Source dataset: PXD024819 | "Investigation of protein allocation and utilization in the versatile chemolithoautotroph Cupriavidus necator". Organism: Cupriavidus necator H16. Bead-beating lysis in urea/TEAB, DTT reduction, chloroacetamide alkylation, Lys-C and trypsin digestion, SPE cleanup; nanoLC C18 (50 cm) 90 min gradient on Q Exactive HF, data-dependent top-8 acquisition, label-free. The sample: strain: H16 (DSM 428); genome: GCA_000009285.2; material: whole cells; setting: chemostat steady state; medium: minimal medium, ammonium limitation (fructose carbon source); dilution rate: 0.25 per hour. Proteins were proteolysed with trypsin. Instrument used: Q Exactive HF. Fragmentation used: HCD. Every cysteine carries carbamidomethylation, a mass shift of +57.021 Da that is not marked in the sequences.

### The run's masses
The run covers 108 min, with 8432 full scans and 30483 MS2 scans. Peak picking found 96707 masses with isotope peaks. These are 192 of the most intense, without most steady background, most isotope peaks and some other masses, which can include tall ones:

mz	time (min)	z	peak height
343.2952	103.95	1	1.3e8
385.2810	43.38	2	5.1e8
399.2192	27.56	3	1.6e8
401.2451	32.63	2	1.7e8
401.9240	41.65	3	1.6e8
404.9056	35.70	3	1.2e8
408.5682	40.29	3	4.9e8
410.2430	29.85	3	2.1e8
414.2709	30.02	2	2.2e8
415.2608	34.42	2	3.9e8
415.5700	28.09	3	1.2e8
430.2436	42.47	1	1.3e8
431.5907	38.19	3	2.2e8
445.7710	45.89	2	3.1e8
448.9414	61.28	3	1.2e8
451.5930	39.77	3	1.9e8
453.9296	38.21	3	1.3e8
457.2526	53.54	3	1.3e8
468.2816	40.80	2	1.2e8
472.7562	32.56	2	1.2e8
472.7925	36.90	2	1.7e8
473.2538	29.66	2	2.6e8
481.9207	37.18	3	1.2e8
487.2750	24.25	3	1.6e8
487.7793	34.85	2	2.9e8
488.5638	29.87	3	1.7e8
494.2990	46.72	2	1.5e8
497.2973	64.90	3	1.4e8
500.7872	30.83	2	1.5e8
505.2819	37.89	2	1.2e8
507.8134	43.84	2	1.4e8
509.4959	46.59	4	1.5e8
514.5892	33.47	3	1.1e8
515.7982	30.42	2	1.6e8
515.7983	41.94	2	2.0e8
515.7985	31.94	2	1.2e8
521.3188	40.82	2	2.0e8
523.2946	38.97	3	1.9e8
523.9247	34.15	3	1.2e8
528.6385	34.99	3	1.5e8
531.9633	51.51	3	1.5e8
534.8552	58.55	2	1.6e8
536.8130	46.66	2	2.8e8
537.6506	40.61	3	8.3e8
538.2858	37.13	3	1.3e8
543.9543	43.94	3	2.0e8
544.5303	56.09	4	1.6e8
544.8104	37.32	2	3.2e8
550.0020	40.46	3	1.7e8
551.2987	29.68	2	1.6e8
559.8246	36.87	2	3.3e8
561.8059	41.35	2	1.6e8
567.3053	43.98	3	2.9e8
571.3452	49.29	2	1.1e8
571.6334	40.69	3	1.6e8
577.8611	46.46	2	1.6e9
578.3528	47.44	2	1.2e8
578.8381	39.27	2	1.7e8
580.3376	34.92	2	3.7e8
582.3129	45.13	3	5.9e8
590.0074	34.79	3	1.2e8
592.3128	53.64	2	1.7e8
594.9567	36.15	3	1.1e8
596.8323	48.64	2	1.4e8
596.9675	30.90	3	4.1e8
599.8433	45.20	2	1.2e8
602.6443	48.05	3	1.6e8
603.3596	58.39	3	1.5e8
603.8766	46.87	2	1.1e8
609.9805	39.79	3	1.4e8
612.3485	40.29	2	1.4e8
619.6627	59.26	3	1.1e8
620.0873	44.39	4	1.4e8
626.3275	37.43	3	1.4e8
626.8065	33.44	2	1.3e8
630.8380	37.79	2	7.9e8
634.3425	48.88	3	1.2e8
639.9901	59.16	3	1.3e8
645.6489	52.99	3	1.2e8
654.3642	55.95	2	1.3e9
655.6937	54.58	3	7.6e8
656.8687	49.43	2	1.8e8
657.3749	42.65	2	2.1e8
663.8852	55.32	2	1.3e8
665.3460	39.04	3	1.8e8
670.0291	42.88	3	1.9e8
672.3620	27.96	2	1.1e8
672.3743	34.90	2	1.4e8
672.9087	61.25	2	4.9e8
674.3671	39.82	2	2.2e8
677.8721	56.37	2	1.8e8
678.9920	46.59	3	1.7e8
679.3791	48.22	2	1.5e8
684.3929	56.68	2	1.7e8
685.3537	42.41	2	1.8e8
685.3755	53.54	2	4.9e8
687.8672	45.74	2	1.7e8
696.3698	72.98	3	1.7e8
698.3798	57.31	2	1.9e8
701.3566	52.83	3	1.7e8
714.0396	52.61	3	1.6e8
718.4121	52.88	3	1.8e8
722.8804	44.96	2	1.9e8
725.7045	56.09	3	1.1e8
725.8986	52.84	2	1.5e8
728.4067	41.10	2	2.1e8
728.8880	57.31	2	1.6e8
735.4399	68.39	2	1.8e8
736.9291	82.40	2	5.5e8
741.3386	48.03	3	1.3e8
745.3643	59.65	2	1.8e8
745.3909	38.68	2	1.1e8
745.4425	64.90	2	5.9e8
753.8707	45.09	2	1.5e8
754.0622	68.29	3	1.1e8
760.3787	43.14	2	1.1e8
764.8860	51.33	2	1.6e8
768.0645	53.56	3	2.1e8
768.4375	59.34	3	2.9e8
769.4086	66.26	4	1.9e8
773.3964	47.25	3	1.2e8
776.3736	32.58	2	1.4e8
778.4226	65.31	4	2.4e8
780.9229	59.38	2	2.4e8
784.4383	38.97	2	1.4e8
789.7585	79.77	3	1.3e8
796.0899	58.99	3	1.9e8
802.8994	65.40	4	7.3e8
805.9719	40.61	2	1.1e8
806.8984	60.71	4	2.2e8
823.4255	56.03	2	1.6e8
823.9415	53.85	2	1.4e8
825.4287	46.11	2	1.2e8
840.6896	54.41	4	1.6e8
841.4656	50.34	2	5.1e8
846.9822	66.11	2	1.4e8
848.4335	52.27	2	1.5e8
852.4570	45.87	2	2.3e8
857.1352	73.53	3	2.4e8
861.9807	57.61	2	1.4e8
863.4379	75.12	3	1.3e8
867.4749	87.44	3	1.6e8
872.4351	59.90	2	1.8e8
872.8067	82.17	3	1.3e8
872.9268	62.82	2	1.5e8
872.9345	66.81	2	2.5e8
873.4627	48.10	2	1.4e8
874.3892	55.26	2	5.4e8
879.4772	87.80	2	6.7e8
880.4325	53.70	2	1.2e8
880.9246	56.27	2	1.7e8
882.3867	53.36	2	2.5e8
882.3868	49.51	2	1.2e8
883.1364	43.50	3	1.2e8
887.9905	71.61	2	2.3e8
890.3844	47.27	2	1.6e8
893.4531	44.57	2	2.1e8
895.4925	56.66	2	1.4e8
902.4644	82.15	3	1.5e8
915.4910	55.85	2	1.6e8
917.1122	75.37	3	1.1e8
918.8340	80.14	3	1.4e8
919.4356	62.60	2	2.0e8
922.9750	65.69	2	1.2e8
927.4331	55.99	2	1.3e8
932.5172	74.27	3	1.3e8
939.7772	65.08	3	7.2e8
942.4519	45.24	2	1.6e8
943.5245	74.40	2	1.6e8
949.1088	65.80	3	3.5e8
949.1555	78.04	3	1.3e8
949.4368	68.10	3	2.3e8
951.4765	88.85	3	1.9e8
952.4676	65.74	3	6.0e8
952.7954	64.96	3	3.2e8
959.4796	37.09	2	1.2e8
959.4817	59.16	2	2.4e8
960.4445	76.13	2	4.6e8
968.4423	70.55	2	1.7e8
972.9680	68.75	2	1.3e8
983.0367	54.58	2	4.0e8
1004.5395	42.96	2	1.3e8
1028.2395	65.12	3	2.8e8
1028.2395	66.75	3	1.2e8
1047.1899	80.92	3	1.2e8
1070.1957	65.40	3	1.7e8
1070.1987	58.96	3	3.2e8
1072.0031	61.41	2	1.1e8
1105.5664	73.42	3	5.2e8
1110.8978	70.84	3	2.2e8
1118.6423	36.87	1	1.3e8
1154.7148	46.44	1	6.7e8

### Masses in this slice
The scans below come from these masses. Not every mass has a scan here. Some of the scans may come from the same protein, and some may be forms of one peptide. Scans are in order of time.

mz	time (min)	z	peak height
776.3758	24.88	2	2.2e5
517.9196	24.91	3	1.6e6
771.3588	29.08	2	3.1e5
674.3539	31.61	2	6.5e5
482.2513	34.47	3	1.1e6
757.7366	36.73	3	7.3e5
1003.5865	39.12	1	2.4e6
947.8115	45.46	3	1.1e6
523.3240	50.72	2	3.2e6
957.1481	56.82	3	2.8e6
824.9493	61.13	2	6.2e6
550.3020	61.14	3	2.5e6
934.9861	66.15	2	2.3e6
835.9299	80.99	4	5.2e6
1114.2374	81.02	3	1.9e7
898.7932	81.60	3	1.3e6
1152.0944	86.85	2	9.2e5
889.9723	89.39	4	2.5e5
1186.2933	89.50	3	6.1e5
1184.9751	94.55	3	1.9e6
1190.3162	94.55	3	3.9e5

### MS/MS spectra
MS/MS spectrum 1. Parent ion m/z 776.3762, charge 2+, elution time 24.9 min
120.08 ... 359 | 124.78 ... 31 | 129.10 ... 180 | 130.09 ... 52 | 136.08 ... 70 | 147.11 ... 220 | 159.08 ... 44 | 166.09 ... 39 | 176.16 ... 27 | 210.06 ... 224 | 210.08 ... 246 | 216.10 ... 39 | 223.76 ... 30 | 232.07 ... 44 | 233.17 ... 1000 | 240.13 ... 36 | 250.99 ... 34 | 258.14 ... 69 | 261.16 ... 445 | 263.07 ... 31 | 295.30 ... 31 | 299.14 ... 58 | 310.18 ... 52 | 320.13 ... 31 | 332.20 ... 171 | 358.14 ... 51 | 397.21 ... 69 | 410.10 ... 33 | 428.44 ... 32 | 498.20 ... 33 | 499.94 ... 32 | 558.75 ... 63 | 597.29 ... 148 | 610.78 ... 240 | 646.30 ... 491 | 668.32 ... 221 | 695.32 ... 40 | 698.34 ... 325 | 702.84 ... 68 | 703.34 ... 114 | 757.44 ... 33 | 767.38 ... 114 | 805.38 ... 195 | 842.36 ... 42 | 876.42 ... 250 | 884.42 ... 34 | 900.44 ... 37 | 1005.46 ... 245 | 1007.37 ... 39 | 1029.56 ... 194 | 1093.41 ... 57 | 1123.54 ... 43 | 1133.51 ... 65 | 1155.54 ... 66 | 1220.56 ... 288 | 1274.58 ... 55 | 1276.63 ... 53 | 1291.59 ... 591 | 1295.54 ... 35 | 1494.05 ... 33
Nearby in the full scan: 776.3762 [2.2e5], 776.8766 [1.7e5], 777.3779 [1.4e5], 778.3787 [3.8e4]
Top hit: FIASQEAHAAESYK, 0.99
Protein: Nitronate monooxygenase (nppD, Q0KEX7)
Peak identities:
imm F	120.08
y1-H2O	129.10
y1-NH3	130.09
imm Y	136.08
y1	147.11
internal-AS	159.08
internal-SQ	216.10
a2	233.17
b2	261.16
y2	310.18
b3	332.20
y3	397.21
y10-NH3^2+	558.75
y5	597.29
y11^2+	610.78
y12^2+	646.30
y6	668.32
y13^2+	702.84
y13^2+ 13C	703.34
precursor-H2O^2+	767.38
y7	805.38
y8	876.42
b8	884.42
y9	1005.46
y10	1133.51
b11	1155.54
y11	1220.56
y12	1291.59

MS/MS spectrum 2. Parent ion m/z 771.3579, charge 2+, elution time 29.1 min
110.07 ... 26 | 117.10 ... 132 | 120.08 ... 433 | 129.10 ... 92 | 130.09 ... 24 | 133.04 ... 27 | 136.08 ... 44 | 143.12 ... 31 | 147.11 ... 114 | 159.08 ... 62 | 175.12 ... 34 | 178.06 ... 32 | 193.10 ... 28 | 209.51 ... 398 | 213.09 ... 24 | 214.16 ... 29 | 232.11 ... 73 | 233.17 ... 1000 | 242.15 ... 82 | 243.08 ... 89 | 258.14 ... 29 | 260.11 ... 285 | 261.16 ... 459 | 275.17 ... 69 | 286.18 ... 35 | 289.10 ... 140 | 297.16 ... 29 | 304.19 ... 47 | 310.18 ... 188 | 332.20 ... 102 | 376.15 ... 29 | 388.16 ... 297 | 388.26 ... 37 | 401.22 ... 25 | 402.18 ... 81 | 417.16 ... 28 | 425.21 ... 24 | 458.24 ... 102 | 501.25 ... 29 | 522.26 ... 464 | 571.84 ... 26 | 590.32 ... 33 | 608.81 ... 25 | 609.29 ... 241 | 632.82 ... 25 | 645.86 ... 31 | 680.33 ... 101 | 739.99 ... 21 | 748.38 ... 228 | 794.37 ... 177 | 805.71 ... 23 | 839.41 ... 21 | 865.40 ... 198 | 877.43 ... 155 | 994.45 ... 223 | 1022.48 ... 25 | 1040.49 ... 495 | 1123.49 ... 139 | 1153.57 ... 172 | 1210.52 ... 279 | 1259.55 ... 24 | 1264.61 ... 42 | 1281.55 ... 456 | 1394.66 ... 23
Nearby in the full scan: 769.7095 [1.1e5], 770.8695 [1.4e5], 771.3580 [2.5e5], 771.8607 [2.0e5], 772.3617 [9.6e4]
Top hit: FIASEEANASPDYK, 0.99
Protein: a variant or close relative of Nitronate monooxygenase (nppD, Q0KEX7)
Peak identities:
imm F	120.08
y1-H2O	129.10
y1-NH3	130.09
imm Y	136.08
y1	147.11
internal-AS	159.08
internal-PD	213.09
a2	233.17
b2	261.16
y2	310.18
b3	332.20
internal-PDY	376.15
b4-H2O	401.22
internal-ASEE	417.16
y3	425.21
y4	522.26
y5	609.29
y6	680.33
y7	794.37
y8	865.40
y9	994.45
y10	1123.49
y11	1210.52
y12	1281.55
y13	1394.66

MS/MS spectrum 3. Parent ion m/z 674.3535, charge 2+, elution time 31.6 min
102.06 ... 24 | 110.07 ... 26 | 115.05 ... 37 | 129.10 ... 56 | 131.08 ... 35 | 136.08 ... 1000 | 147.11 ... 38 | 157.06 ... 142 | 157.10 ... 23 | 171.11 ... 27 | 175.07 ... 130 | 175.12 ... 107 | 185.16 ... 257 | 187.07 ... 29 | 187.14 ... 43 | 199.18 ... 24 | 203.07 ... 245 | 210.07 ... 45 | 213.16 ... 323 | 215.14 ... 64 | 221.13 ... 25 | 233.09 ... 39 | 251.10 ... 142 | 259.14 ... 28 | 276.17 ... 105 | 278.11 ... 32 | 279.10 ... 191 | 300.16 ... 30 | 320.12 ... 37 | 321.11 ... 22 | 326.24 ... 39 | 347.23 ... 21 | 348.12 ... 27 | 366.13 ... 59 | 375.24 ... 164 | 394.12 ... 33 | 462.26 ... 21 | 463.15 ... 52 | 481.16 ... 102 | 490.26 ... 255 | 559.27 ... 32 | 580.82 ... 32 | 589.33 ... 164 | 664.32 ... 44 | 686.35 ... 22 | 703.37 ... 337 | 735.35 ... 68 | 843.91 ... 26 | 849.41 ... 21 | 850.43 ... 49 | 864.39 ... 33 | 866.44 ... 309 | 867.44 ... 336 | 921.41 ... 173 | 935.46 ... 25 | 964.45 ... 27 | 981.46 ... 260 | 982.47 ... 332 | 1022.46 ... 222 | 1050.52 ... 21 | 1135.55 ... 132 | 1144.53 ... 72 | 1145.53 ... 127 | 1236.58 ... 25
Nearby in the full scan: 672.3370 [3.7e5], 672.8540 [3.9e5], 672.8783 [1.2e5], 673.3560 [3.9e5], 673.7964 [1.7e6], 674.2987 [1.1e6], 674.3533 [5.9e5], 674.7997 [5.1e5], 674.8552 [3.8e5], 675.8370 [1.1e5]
Top hit: VLLTGEASN(+0.98)DTVK, 0.95
Protein: BON domain-containing protein (H16_A3577, Q0K5T6)
Peak identities:
imm E	102.06
y1-H2O	129.10
y1	147.11
a2	185.16
b2	213.16
b3	326.24
y3	347.23
y4	462.26
y5-H2O	559.27
y6	664.32
y7	735.35
y8	864.39
y9	921.41
y10	1022.46
y11	1135.55

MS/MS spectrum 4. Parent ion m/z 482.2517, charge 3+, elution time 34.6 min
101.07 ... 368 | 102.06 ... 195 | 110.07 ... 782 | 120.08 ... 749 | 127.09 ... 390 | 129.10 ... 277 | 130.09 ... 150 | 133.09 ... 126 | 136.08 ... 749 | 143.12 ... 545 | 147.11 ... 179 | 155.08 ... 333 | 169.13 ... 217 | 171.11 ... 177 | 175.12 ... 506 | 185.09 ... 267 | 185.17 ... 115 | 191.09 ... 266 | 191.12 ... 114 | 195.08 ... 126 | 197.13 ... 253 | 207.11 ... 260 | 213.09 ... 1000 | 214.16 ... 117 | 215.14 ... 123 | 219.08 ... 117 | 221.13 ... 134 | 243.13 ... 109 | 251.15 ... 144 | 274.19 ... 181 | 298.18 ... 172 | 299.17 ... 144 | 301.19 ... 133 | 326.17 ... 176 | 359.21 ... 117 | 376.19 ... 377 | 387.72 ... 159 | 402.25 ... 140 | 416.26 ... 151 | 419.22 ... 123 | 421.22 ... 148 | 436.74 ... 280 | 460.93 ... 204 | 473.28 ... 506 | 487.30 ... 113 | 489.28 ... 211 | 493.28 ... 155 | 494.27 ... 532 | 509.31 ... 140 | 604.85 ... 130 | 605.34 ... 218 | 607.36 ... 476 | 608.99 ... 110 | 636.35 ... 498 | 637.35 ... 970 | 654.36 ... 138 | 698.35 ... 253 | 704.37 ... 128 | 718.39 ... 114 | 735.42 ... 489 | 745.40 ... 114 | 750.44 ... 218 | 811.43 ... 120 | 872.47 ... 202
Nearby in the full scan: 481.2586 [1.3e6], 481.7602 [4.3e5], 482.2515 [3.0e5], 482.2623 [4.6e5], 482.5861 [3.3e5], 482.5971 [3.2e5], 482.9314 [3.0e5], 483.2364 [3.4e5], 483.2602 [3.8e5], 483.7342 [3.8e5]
Top hit: GLQLEAENTINSR, 0.90
Protein: BON domain-containing protein (H16_A3577, Q0K5T6)
Peak identities:
imm Q	101.07
imm E	102.06
a2	143.12
b2	171.11
y1	175.12
b3	299.17
y3	376.19
y4	489.28
y6	704.37

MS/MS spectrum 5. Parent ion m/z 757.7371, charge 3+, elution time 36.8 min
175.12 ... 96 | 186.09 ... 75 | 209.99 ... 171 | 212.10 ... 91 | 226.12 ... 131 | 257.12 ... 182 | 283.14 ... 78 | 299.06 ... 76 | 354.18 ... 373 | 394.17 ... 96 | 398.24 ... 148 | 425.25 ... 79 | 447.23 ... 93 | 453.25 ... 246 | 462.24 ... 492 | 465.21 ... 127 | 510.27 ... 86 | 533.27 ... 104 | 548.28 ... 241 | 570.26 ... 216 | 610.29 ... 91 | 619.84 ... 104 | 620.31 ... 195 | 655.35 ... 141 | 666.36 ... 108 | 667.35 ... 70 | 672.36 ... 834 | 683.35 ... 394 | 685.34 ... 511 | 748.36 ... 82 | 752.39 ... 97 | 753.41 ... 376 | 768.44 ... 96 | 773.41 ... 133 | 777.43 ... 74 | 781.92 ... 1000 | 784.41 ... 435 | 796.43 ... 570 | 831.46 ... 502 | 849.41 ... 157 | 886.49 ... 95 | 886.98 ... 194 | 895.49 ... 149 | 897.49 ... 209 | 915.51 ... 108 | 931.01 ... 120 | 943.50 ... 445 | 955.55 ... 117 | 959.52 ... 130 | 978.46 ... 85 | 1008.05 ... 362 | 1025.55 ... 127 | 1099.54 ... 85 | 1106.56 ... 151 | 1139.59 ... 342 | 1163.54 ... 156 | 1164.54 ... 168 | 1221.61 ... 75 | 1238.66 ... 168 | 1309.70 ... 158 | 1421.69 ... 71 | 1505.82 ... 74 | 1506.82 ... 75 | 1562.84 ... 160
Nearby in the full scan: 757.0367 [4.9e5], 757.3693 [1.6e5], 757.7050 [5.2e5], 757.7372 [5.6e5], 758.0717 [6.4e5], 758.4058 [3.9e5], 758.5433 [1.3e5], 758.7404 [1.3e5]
Top hit: AANPGAQVGPVAVNQIVHTSNAR, 0.99
Protein: Nitronate monooxygenase (nppD, Q0KEX7)
Peak identities:
y1	175.12
internal-AN	186.09
internal-NP	212.10
internal-PGA	226.12
b3	257.12
b4	354.18
b5-NH3	394.17
y4	447.23
internal-PGAQV	453.25
b6-NH3	465.21
internal-PGAQVG	510.27
y5	548.28
b7	610.29
y11^2+	619.84
y12^2+	655.35
y20^3+	672.36
y6	685.34
y14^2+	753.41
y15-NH3^2+	773.41
y15^2+	781.92
y7	784.41
y16^2+	831.46
y17-H2O^2+	886.49
y17-NH3^2+	886.98
y17^2+	895.49
y8	897.49
y18^2+	931.01
y19^2+	959.52
y20^2+	1008.05
y9	1025.55
y10	1139.59
y11	1238.66
y12	1309.70
y14	1505.82
y14 13C	1506.82
y15	1562.84

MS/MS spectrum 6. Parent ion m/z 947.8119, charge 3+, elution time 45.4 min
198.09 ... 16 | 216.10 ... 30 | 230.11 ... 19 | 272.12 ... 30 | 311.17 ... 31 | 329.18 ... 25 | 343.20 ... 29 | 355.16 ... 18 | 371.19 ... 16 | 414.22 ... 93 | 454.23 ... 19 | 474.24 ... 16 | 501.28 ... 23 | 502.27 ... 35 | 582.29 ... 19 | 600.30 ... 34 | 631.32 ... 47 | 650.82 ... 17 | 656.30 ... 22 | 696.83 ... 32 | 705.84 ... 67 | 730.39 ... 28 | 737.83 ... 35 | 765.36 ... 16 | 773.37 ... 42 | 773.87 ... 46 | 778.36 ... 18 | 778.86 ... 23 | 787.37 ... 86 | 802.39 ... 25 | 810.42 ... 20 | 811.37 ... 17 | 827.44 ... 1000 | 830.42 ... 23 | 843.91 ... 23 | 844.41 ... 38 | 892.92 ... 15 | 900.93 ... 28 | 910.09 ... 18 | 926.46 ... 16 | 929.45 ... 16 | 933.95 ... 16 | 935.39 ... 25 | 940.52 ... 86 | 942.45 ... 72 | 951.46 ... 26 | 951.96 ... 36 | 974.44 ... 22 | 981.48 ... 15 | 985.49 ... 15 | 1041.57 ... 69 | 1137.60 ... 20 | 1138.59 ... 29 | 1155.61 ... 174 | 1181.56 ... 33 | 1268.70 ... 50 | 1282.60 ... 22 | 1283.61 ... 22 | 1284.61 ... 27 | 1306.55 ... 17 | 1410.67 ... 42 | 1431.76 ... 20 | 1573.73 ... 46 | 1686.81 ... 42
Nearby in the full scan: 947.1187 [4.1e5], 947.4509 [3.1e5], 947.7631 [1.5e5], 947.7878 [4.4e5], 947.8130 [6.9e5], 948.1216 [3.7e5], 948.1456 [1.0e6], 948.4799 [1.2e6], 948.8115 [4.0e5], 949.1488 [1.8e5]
Top hit: no peptide assigned

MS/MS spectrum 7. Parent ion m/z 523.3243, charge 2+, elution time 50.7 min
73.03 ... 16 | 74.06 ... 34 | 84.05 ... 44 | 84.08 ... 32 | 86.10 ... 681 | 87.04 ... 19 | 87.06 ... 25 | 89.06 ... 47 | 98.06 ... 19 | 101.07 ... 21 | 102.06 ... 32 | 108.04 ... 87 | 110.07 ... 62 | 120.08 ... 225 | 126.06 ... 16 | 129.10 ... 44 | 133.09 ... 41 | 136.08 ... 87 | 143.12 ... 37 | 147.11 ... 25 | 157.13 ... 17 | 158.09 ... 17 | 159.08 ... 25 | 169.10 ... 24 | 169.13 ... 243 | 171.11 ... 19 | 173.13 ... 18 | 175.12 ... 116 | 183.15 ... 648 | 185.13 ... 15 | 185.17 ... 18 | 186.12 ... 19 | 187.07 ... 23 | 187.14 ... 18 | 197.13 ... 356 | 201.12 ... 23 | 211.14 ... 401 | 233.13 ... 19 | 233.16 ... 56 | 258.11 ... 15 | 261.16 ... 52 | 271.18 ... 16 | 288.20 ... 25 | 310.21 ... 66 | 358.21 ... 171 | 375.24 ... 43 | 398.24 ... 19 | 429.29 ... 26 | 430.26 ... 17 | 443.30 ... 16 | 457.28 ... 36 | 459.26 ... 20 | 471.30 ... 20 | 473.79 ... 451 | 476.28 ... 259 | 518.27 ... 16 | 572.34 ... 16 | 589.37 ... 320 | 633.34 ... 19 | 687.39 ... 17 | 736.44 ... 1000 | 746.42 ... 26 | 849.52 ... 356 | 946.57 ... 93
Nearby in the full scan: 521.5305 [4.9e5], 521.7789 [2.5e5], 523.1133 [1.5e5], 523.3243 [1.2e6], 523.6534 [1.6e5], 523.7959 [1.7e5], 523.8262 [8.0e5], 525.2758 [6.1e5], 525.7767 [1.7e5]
Top hit: VPIFITSLR, 0.99
Protein: Nitronate monooxygenase (nppD, Q0KEX7)
Peak identities:
imm T	74.06
imm L/I	86.10
imm F	120.08
y1-NH3	158.09
a2	169.13
internal-SL-CO	173.13
y1	175.12
internal-PI-CO	183.15
b2	197.13
internal-SL	201.12
internal-PI	211.14
internal-IF-CO	233.16
internal-IF	261.16
y2-NH3	271.18
y2	288.20
b3	310.21
y3-NH3	358.21
y3	375.24
a4	429.29
b4	457.28
y4-NH3	459.26
internal-PIFI	471.30
y8^2+	473.79
y4	476.28
y5-NH3	572.34
y5	589.37
y6	736.44
y7	849.52
y8	946.57

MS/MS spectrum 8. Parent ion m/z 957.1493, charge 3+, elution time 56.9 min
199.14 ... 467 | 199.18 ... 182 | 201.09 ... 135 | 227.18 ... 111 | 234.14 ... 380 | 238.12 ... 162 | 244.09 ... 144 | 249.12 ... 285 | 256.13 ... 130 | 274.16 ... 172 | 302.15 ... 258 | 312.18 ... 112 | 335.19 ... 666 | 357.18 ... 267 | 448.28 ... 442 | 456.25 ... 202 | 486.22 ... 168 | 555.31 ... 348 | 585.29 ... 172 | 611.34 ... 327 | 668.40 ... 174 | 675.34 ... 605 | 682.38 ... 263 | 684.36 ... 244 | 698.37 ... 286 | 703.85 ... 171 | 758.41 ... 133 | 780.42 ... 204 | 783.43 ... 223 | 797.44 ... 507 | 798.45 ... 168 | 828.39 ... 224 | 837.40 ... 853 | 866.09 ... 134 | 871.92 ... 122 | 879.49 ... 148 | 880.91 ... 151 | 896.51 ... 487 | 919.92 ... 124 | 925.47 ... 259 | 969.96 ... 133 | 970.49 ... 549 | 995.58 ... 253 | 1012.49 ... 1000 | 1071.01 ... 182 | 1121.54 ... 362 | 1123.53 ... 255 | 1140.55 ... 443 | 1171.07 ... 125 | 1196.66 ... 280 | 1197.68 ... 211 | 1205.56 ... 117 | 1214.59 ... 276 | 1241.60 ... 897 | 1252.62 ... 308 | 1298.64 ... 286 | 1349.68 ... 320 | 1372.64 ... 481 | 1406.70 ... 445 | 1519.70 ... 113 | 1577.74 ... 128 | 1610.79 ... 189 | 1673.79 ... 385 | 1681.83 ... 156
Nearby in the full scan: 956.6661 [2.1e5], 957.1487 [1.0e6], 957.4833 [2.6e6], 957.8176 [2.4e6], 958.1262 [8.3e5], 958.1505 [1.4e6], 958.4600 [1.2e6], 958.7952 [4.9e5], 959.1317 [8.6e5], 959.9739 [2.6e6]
Top hit: VVINELEVVNSPGFMTQSQDAYLTSK, 0.99
Protein: BON domain-containing protein (H16_A3577, Q0K5T6)
Peak identities:
b2	199.14
y2	234.14
internal-NE	244.09
internal-PGF	302.15
y3	335.19
internal-INE	357.18
y4	448.28
internal-VINE	456.25
internal-NELE	486.22
b5	555.31
y5	611.34
b6	668.40
y6	682.38
b7-NH3	780.42
b7	797.44
y15-H2O^2+	828.39
y15^2+	837.40
b8-NH3	879.49
y16^2+	880.91
b8	896.51
y8	925.47
b9	995.58
y9	1012.49
y10-NH3	1123.53
y10	1140.55
b11	1196.66
y11	1241.60
y12	1372.64
y13	1519.70
y15	1673.79

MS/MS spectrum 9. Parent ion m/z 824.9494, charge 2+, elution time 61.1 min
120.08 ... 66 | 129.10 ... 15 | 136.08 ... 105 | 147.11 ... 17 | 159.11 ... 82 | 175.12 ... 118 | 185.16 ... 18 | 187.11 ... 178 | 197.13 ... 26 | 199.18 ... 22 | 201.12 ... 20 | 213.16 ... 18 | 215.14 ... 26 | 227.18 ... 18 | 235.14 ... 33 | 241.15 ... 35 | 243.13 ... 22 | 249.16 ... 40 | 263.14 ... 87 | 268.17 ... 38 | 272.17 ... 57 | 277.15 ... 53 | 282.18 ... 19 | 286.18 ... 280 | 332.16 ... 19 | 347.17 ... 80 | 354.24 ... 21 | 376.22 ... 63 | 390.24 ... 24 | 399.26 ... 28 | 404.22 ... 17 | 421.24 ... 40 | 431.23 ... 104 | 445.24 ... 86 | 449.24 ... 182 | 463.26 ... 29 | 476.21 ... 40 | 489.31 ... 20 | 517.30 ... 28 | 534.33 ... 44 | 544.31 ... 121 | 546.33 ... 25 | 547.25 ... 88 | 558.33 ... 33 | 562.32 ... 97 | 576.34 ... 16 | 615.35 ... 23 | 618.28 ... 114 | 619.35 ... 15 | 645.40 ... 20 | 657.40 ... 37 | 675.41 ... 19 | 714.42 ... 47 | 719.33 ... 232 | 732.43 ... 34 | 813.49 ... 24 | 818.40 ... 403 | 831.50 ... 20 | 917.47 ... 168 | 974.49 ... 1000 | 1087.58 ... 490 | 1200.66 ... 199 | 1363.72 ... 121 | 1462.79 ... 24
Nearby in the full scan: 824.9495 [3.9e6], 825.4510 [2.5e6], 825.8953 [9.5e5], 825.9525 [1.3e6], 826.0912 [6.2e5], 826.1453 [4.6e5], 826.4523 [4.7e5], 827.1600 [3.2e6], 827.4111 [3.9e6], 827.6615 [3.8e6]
Top hit: SVVYLLGVVTAAEGDR, 0.99
Protein: BON domain-containing protein (H16_A3577, Q0K5T6)
Peak identities:
imm Y	136.08
a2	159.11
y1	175.12
b2	187.11
internal-LL-CO	199.18
internal-VT	201.12
internal-LL	227.18
internal-VY-CO	235.14
internal-YL-CO	249.16
internal-VY	263.14
b3-H2O	268.17
internal-YL	277.15
b3	286.18
y3	347.17
internal-VYL	376.22
internal-YLL	390.24
a4	421.24
b4-H2O	431.23
b4	449.24
y4	476.21
internal-VYLL	489.31
a5	534.33
b5-H2O	544.31
y5	547.25
b5	562.32
y6	618.28
b6-H2O	657.40
b6	675.41
b7-H2O	714.42
y7	719.33
b7	732.43
b8-H2O	813.49
y8	818.40
b8	831.50
y9	917.47
y10	974.49
y11	1087.58
y12	1200.66
y13	1363.72
y14	1462.79

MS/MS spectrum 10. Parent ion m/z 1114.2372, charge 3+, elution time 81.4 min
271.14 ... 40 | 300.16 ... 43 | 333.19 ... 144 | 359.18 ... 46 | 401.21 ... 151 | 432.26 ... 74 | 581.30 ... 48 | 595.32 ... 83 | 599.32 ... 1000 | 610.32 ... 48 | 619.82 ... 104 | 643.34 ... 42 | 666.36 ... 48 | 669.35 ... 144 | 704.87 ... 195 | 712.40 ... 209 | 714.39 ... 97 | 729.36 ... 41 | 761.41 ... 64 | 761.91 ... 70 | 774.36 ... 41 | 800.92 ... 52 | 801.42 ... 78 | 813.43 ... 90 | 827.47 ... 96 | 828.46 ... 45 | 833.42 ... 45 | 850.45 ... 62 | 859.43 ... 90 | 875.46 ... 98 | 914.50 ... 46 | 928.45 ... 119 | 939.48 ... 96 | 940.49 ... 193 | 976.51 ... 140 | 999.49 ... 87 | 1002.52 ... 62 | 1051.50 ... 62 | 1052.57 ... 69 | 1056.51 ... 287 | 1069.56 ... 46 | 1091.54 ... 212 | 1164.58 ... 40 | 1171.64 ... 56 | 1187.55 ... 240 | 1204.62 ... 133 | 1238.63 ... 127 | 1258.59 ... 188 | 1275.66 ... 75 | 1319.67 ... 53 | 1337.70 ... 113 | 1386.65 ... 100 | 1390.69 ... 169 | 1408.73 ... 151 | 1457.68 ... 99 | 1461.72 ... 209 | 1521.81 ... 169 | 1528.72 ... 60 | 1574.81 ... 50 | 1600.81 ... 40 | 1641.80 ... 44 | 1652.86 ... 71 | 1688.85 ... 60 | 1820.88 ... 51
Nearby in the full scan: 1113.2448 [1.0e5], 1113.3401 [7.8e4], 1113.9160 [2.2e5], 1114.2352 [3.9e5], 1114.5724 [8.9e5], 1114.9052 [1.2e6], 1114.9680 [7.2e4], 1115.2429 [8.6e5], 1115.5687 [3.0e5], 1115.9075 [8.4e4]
Top hit: IFDGPIALSGSIATGEAVLAAQAMGADFAYVGTR, 0.99
Protein: Nitronate monooxygenase (nppD, Q0KEX7)
Peak identities:
internal-AAQ	271.14
internal-EAV	300.16
y3	333.19
y4	432.26
y5	595.32
b6	643.34
y6	666.36
b7	714.39
y7	813.43
b8	827.47
b9	914.50
y8	928.45
y9	999.49
y10	1056.51
b12	1171.64
y11	1187.55
y12	1258.59
y13	1386.65
y14	1457.68
y15	1528.72
b17	1600.81
y16	1641.80

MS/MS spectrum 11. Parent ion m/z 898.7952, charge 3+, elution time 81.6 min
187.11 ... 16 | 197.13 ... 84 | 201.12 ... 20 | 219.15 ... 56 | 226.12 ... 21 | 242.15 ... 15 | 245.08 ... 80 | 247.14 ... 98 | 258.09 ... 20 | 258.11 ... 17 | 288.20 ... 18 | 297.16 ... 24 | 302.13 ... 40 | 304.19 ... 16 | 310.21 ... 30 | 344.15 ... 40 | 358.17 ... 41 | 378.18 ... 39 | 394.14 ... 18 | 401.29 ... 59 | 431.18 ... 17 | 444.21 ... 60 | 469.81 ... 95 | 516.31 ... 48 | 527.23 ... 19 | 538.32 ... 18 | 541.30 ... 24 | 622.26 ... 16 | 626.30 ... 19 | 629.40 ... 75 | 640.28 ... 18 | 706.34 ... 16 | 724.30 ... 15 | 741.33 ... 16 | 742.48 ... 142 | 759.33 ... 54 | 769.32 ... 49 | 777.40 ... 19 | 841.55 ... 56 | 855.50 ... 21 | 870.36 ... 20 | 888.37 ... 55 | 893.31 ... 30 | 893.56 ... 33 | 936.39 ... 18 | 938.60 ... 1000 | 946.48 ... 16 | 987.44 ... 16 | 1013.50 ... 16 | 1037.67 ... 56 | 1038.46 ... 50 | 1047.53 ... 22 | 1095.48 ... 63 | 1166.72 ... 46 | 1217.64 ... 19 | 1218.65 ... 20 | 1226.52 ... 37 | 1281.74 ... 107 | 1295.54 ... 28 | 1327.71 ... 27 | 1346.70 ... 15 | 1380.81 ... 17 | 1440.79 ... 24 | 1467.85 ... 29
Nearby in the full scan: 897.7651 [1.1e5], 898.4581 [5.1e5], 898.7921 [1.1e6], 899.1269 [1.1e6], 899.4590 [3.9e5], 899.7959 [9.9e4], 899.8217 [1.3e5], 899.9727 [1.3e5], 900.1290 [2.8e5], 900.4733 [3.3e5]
Top hit: VFMFDEPTAGMSVDEVPVILDLIR picked at isotope +1, 0.99
Protein: ABC-type transporter, ATPase component: HAAT family (H16_A2256, Q0K9G8)
Peak identities:
internal-SV	187.11
internal-VP	197.13
a2	219.15
internal-DE	245.08
b2	247.14
y2	288.20
internal-SVD	302.13
internal-PVI	310.21
internal-VDE	344.15
b3	378.18
internal-MFD	394.14
y3	401.29
internal-SVDE	431.18
y8^2+	469.81
y4	516.31
internal-PVILD	538.32
y5	629.40
b5	640.28
a6	741.33
y6	742.48
b6	769.32
y7	841.55
y8	938.60
y9	1037.67
b9	1038.46
b10	1095.48
y10	1166.72
b11	1226.52
y11	1281.74
b12-H2O	1295.54
y12	1380.81
y13	1467.85

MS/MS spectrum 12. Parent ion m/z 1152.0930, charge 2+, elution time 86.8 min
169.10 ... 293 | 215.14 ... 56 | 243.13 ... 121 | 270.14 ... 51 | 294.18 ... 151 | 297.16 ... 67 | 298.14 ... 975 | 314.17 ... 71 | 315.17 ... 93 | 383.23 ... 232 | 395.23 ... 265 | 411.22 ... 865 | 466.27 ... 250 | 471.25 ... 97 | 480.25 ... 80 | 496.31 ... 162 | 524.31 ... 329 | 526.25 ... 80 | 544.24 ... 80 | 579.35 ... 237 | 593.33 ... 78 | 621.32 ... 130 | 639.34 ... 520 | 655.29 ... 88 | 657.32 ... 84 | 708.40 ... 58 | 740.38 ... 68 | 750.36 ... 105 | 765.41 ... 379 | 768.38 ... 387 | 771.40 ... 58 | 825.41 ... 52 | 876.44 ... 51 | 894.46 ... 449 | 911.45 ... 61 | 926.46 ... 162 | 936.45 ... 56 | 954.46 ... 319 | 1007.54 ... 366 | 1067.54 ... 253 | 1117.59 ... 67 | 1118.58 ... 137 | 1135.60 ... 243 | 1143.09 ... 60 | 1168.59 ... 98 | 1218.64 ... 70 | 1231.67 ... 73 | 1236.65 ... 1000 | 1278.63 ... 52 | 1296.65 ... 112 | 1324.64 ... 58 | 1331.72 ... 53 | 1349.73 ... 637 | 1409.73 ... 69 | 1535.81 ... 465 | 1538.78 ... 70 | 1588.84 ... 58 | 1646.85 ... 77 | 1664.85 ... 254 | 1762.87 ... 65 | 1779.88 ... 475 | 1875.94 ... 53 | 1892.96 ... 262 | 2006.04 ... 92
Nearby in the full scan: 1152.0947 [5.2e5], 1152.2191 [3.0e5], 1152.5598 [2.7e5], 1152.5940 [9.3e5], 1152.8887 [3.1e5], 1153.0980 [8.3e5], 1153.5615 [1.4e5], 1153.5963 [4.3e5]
Top hit: PAELLDEWLTQIEGELATFK, 0.99
Protein: Nitronate monooxygenase (nppD, Q0KEX7)
Peak identities:
b2	169.10
internal-LT	215.14
internal-EL	243.13
a3	270.14
y2	294.18
b3	298.14
internal-AEL	314.17
a4	383.23
y3	395.23
b4	411.22
y4	466.27
internal-ELLD	471.25
a5	496.31
b5	524.31
internal-LDEW	544.24
y5	579.35
b6-H2O	621.32
b6	639.34
y6	708.40
a7	740.38
b7-H2O	750.36
y7	765.41
b7	768.38
y8-H2O	876.44
y8	894.46
a8	926.46
b8-H2O	936.45
b8	954.46
y9	1007.54
b9	1067.54
y10-H2O	1117.59
y10-NH3	1118.58
y10	1135.60
precursor-H2O^2+	1143.09
b10	1168.59
y11-H2O	1218.64
y11	1236.65
b11-H2O	1278.63
b11	1296.65
y12-H2O	1331.72
y12	1349.73
b12	1409.73
y13	1535.81
b13	1538.78
y14-H2O	1646.85
y14	1664.85
y15-NH3	1762.87
y15	1779.88
y16-NH3	1875.94
y16	1892.96
y17	2006.04

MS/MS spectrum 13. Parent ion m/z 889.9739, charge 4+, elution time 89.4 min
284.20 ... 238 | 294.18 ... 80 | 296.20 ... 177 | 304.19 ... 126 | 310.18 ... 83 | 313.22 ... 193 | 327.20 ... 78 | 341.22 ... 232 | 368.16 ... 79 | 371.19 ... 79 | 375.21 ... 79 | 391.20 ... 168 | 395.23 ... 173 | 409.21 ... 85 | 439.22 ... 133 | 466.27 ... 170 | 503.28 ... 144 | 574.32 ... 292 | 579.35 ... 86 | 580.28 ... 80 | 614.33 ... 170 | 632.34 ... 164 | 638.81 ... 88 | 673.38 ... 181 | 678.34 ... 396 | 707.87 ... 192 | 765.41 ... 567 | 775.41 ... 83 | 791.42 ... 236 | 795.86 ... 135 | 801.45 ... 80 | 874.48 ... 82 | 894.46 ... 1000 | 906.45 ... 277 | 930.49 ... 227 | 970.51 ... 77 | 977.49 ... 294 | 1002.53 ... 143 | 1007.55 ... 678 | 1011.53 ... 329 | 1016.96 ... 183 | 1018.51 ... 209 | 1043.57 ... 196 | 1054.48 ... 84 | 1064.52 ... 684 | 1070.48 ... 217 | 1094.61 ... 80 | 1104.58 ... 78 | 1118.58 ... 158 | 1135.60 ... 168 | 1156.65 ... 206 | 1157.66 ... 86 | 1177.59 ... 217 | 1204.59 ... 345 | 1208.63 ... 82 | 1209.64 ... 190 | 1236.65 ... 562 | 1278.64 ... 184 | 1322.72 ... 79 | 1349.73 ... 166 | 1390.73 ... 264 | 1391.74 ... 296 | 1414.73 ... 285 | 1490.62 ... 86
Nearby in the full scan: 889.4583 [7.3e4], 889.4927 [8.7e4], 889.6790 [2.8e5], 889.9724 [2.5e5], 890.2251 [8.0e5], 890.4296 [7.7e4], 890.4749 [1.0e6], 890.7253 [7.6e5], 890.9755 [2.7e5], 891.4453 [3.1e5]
Relative to scan 12, the neutral mass is about 1253.70 Da heavier. The peaks in common include that scan's y4, y5, y7, y8, y9, y10, y11 and y12.
Top hit: AGIVGSFPALNARPAELLDEWLTQIEGELATFK, 0.90
Protein: Nitronate monooxygenase (nppD, Q0KEX7)
Peak identities:
y2	294.18
a4	313.22
internal-GIVG	327.20
b4	341.22
internal-QIE	371.19
internal-VGSF	391.20
y3	395.23
y8-NH3^2+	439.22
y4	466.27
y5	579.35
b7-H2O	614.33
b7	632.34
y7	765.41
y8	894.46
b20-H2O^2+	1002.53
y9	1007.55
b20^2+	1011.53
b21^2+	1104.58
y10-NH3	1118.58
y10	1135.60
y11	1236.65
y12	1349.73

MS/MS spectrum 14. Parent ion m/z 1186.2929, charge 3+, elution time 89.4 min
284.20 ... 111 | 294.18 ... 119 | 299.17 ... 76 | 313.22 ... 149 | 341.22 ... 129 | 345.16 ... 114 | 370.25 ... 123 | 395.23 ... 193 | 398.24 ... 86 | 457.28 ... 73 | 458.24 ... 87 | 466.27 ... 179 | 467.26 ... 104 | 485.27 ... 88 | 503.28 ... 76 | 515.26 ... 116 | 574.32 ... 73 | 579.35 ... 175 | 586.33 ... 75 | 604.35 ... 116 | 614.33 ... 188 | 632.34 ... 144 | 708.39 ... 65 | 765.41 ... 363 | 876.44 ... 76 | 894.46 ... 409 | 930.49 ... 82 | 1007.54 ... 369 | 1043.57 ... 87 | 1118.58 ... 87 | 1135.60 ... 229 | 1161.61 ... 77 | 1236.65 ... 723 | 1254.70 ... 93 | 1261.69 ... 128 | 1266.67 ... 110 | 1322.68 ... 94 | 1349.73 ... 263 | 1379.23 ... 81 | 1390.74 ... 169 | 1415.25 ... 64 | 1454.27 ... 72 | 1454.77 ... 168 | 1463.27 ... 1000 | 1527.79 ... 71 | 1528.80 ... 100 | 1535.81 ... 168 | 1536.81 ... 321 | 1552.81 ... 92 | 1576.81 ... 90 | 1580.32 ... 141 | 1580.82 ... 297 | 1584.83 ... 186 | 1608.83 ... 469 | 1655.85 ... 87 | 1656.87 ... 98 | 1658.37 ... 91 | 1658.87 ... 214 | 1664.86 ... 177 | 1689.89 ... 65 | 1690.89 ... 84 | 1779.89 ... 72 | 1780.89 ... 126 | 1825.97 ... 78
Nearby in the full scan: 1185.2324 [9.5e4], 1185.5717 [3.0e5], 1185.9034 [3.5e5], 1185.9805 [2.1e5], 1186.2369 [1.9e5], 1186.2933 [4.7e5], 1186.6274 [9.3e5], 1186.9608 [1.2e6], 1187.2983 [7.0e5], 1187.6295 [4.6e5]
The same neutral mass as scan 13, at another charge and at about the same time. Shared peaks include that scan's y4, y5, y7, y8, y9, y10, y11 and y12.
Top hit: AGIVGSFPALNARPAELLDEWLTQIEGELATFK, 0.99
Protein: Nitronate monooxygenase (nppD, Q0KEX7)
Peak identities:
y2	294.18
internal-ALN	299.17
a4	313.22
b4	341.22
a5	370.25
y3	395.23
b5	398.24
a6	457.28
y4	466.27
b6-H2O	467.26
b6	485.27
y5	579.35
a7	604.35
b7-H2O	614.33
b7	632.34
y6	708.39
y7	765.41
y8-H2O	876.44
y8	894.46
y9	1007.54
y10-NH3	1118.58
y10	1135.60
y11	1236.65
b13	1254.70
b24-H2O^2+	1266.67
y23^2+	1322.68
y12	1349.73
y24^2+	1379.23
y26-H2O^2+	1454.27
y26-NH3^2+	1454.77
y26^2+	1463.27
y27-H2O^2+	1527.79
y13	1535.81
y27^2+	1536.81
y28^2+	1580.32
y28^2+ 13C	1580.82
y29^2+	1608.83
y30^2+	1658.37
y30^2+ 13C	1658.87
y14	1664.86
y15	1779.89
y15 13C	1780.89

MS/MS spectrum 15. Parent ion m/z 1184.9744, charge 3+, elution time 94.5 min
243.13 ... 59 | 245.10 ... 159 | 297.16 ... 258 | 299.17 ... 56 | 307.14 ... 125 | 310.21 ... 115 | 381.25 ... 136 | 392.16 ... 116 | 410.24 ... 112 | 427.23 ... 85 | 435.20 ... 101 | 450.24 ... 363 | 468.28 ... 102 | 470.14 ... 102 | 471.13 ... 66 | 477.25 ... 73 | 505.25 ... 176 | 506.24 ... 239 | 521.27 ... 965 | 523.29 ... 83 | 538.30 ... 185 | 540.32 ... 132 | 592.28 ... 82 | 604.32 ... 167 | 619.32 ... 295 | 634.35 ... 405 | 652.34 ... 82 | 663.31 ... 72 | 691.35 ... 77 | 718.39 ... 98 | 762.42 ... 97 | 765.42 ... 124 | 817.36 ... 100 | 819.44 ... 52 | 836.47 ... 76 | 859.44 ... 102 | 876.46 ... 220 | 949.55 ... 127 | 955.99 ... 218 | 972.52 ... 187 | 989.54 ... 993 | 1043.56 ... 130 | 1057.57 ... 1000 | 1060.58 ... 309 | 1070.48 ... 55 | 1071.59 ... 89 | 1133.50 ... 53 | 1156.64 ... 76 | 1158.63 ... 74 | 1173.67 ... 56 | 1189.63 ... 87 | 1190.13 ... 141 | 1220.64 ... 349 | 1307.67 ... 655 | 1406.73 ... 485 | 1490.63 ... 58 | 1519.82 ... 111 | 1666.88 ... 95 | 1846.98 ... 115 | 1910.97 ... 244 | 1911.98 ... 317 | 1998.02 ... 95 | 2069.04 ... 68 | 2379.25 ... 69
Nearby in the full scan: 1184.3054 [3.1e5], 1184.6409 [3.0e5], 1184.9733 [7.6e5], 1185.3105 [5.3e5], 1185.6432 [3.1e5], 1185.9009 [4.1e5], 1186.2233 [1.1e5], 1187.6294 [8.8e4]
Top hit: Q(+0.98)LPQALQNLALPVIASPMFIVSYPELVLAQCK, 0.65; alternatively QLPQALQN(+0.98)LALPVIASPMFIVSYPELVLAQCK, 0.20; alternatively QLPQALQ(+0.98)NLALPVIASPMFIVSYPELVLAQCK, 0.05
Protein: Nitronate monooxygenase (nppD, Q0KEX7)
Peak identities (first sequence):
b2	243.13
internal-PQA	297.16
internal-NLA	299.17
y2	307.14
internal-LPV	310.21
internal-ALPV	381.25
internal-LPQA	410.24
internal-ALQN	427.23
y3	435.20
b4-H2O	450.24
internal-PVIAS	468.28
y4	506.24
b5-H2O	521.27
internal-PQALQ	538.30
y5	619.32
b6-H2O	634.35
internal-PQALQN	652.34
y6	718.39
b7-H2O	762.42
b8-H2O	876.46
b9-H2O	989.54
y9	1057.57
b10-H2O	1060.58
b11-H2O	1173.67
y10	1220.64
y11	1307.67
y12	1406.73
y13	1519.82
y14	1666.88

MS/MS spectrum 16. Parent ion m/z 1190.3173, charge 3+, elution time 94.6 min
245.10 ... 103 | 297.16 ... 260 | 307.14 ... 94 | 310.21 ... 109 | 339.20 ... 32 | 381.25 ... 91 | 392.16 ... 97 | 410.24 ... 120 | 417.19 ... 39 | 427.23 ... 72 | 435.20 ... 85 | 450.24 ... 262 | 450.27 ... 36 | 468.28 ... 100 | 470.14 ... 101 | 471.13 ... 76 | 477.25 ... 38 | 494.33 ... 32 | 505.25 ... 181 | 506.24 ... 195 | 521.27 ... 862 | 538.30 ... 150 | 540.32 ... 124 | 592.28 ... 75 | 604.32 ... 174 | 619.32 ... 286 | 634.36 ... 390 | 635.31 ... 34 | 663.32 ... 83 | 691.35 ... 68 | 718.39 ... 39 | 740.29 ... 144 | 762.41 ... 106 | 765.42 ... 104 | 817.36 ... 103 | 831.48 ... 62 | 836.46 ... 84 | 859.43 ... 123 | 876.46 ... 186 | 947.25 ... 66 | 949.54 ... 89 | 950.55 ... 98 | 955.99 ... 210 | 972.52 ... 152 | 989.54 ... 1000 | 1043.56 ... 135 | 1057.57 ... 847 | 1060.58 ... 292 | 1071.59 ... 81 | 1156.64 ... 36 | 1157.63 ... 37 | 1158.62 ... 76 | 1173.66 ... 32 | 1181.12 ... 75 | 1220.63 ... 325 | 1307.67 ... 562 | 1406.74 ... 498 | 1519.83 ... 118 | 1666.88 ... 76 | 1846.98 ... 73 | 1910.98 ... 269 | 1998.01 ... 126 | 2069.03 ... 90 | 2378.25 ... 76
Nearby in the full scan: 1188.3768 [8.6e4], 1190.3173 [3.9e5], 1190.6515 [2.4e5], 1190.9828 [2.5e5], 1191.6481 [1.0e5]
Top hit: QLPQALQNLALPVIASPM(+15.99)FIVSYPELVLAQCK picked at isotope +1, 0.95
Protein: Nitronate monooxygenase (nppD, Q0KEX7)
Peak identities:
internal-PM(+15.99)	245.10
internal-PQA	297.16
y2	307.14
internal-LPV	310.21
b3	339.20
internal-ALPV	381.25
internal-PM(+15.99)F	392.16
internal-LPQA	410.24
y3-H2O	417.19
internal-ALQN	427.23
y3	435.20
b4-NH3	450.24
internal-PVIAS	468.28
internal-PM(+15.99)FI	505.25
y4	506.24
b5-NH3	521.27
b5	538.30
internal-PM(+15.99)FIV	604.32
y5	619.32
b6-NH3	634.36
internal-PM(+15.99)FIVS	691.35
y6	718.39
b7-NH3	762.41
y7	831.48
b8-NH3	876.46
y16^2+	955.99
b9-NH3	989.54
y9	1057.57
b10-NH3	1060.58
b11-NH3	1173.66
y21-NH3^2+	1181.12
y10	1220.63
y11	1307.67
y12	1406.74
y13	1519.83
y14	1666.88
y16-CH4SO	1846.98
y16	1910.98
y17	1998.01
y18	2069.03
y21	2378.25

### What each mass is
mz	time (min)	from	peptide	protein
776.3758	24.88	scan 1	FIASQEAHAAESYK	nppD
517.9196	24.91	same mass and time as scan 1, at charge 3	FIASQEAHAAESYK	nppD
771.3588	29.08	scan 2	FIASEEANASPDYK	a variant or close relative of nppD
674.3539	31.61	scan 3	VLLTGEASN(+0.98)DTVK	BON domain-containing protein (Q0K5T6)
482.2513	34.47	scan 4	GLQLEAENTINSR	BON domain-containing protein (Q0K5T6)
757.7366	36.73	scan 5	AANPGAQVGPVAVNQIVHTSNAR	nppD
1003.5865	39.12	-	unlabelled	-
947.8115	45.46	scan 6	unlabelled	-
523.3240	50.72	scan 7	VPIFITSLR	nppD
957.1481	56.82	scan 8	VVINELEVVNSPGFMTQSQDAYLTSK	BON domain-containing protein (Q0K5T6)
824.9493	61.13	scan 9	SVVYLLGVVTAAEGDR	BON domain-containing protein (Q0K5T6)
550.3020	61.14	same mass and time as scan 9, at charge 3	SVVYLLGVVTAAEGDR	BON domain-containing protein (Q0K5T6)
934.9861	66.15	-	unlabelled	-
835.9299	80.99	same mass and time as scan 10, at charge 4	IFDGPIALSGSIATGEAVLAAQAMGADFAYVGTR	nppD
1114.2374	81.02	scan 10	IFDGPIALSGSIATGEAVLAAQAMGADFAYVGTR	nppD
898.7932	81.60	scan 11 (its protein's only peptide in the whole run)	VFMFDEPTAGMSVDEVPVILDLIR picked at isotope +1	ABC-type transporter, ATPase component: HAAT family (Q0K9G8) (rests on one peptide)
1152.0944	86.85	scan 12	PAELLDEWLTQIEGELATFK	nppD
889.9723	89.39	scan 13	AGIVGSFPALNARPAELLDEWLTQIEGELATFK	nppD
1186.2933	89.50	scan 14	AGIVGSFPALNARPAELLDEWLTQIEGELATFK	nppD
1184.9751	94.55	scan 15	Q(+0.98)LPQALQNLALPVIASPMFIVSYPELVLAQCK (uncertain)	nppD
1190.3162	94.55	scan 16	QLPQALQNLALPVIASPM(+15.99)FIVSYPELVLAQCK picked at isotope +1	nppD

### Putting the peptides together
- Scans 1, 2, 5, 7, 10, 12, 13, 14, 15 and 16: 8 peptides of Nitronate monooxygenase (nppD, Q0KEX7) or of its close relatives.
- Scans 3, 4, 8 and 9: 4 peptides of BON domain-containing protein (H16_A3577, Q0K5T6). These scans cover residues 74-86, 102-114, 129-154 and 177-192 of its 286 residues.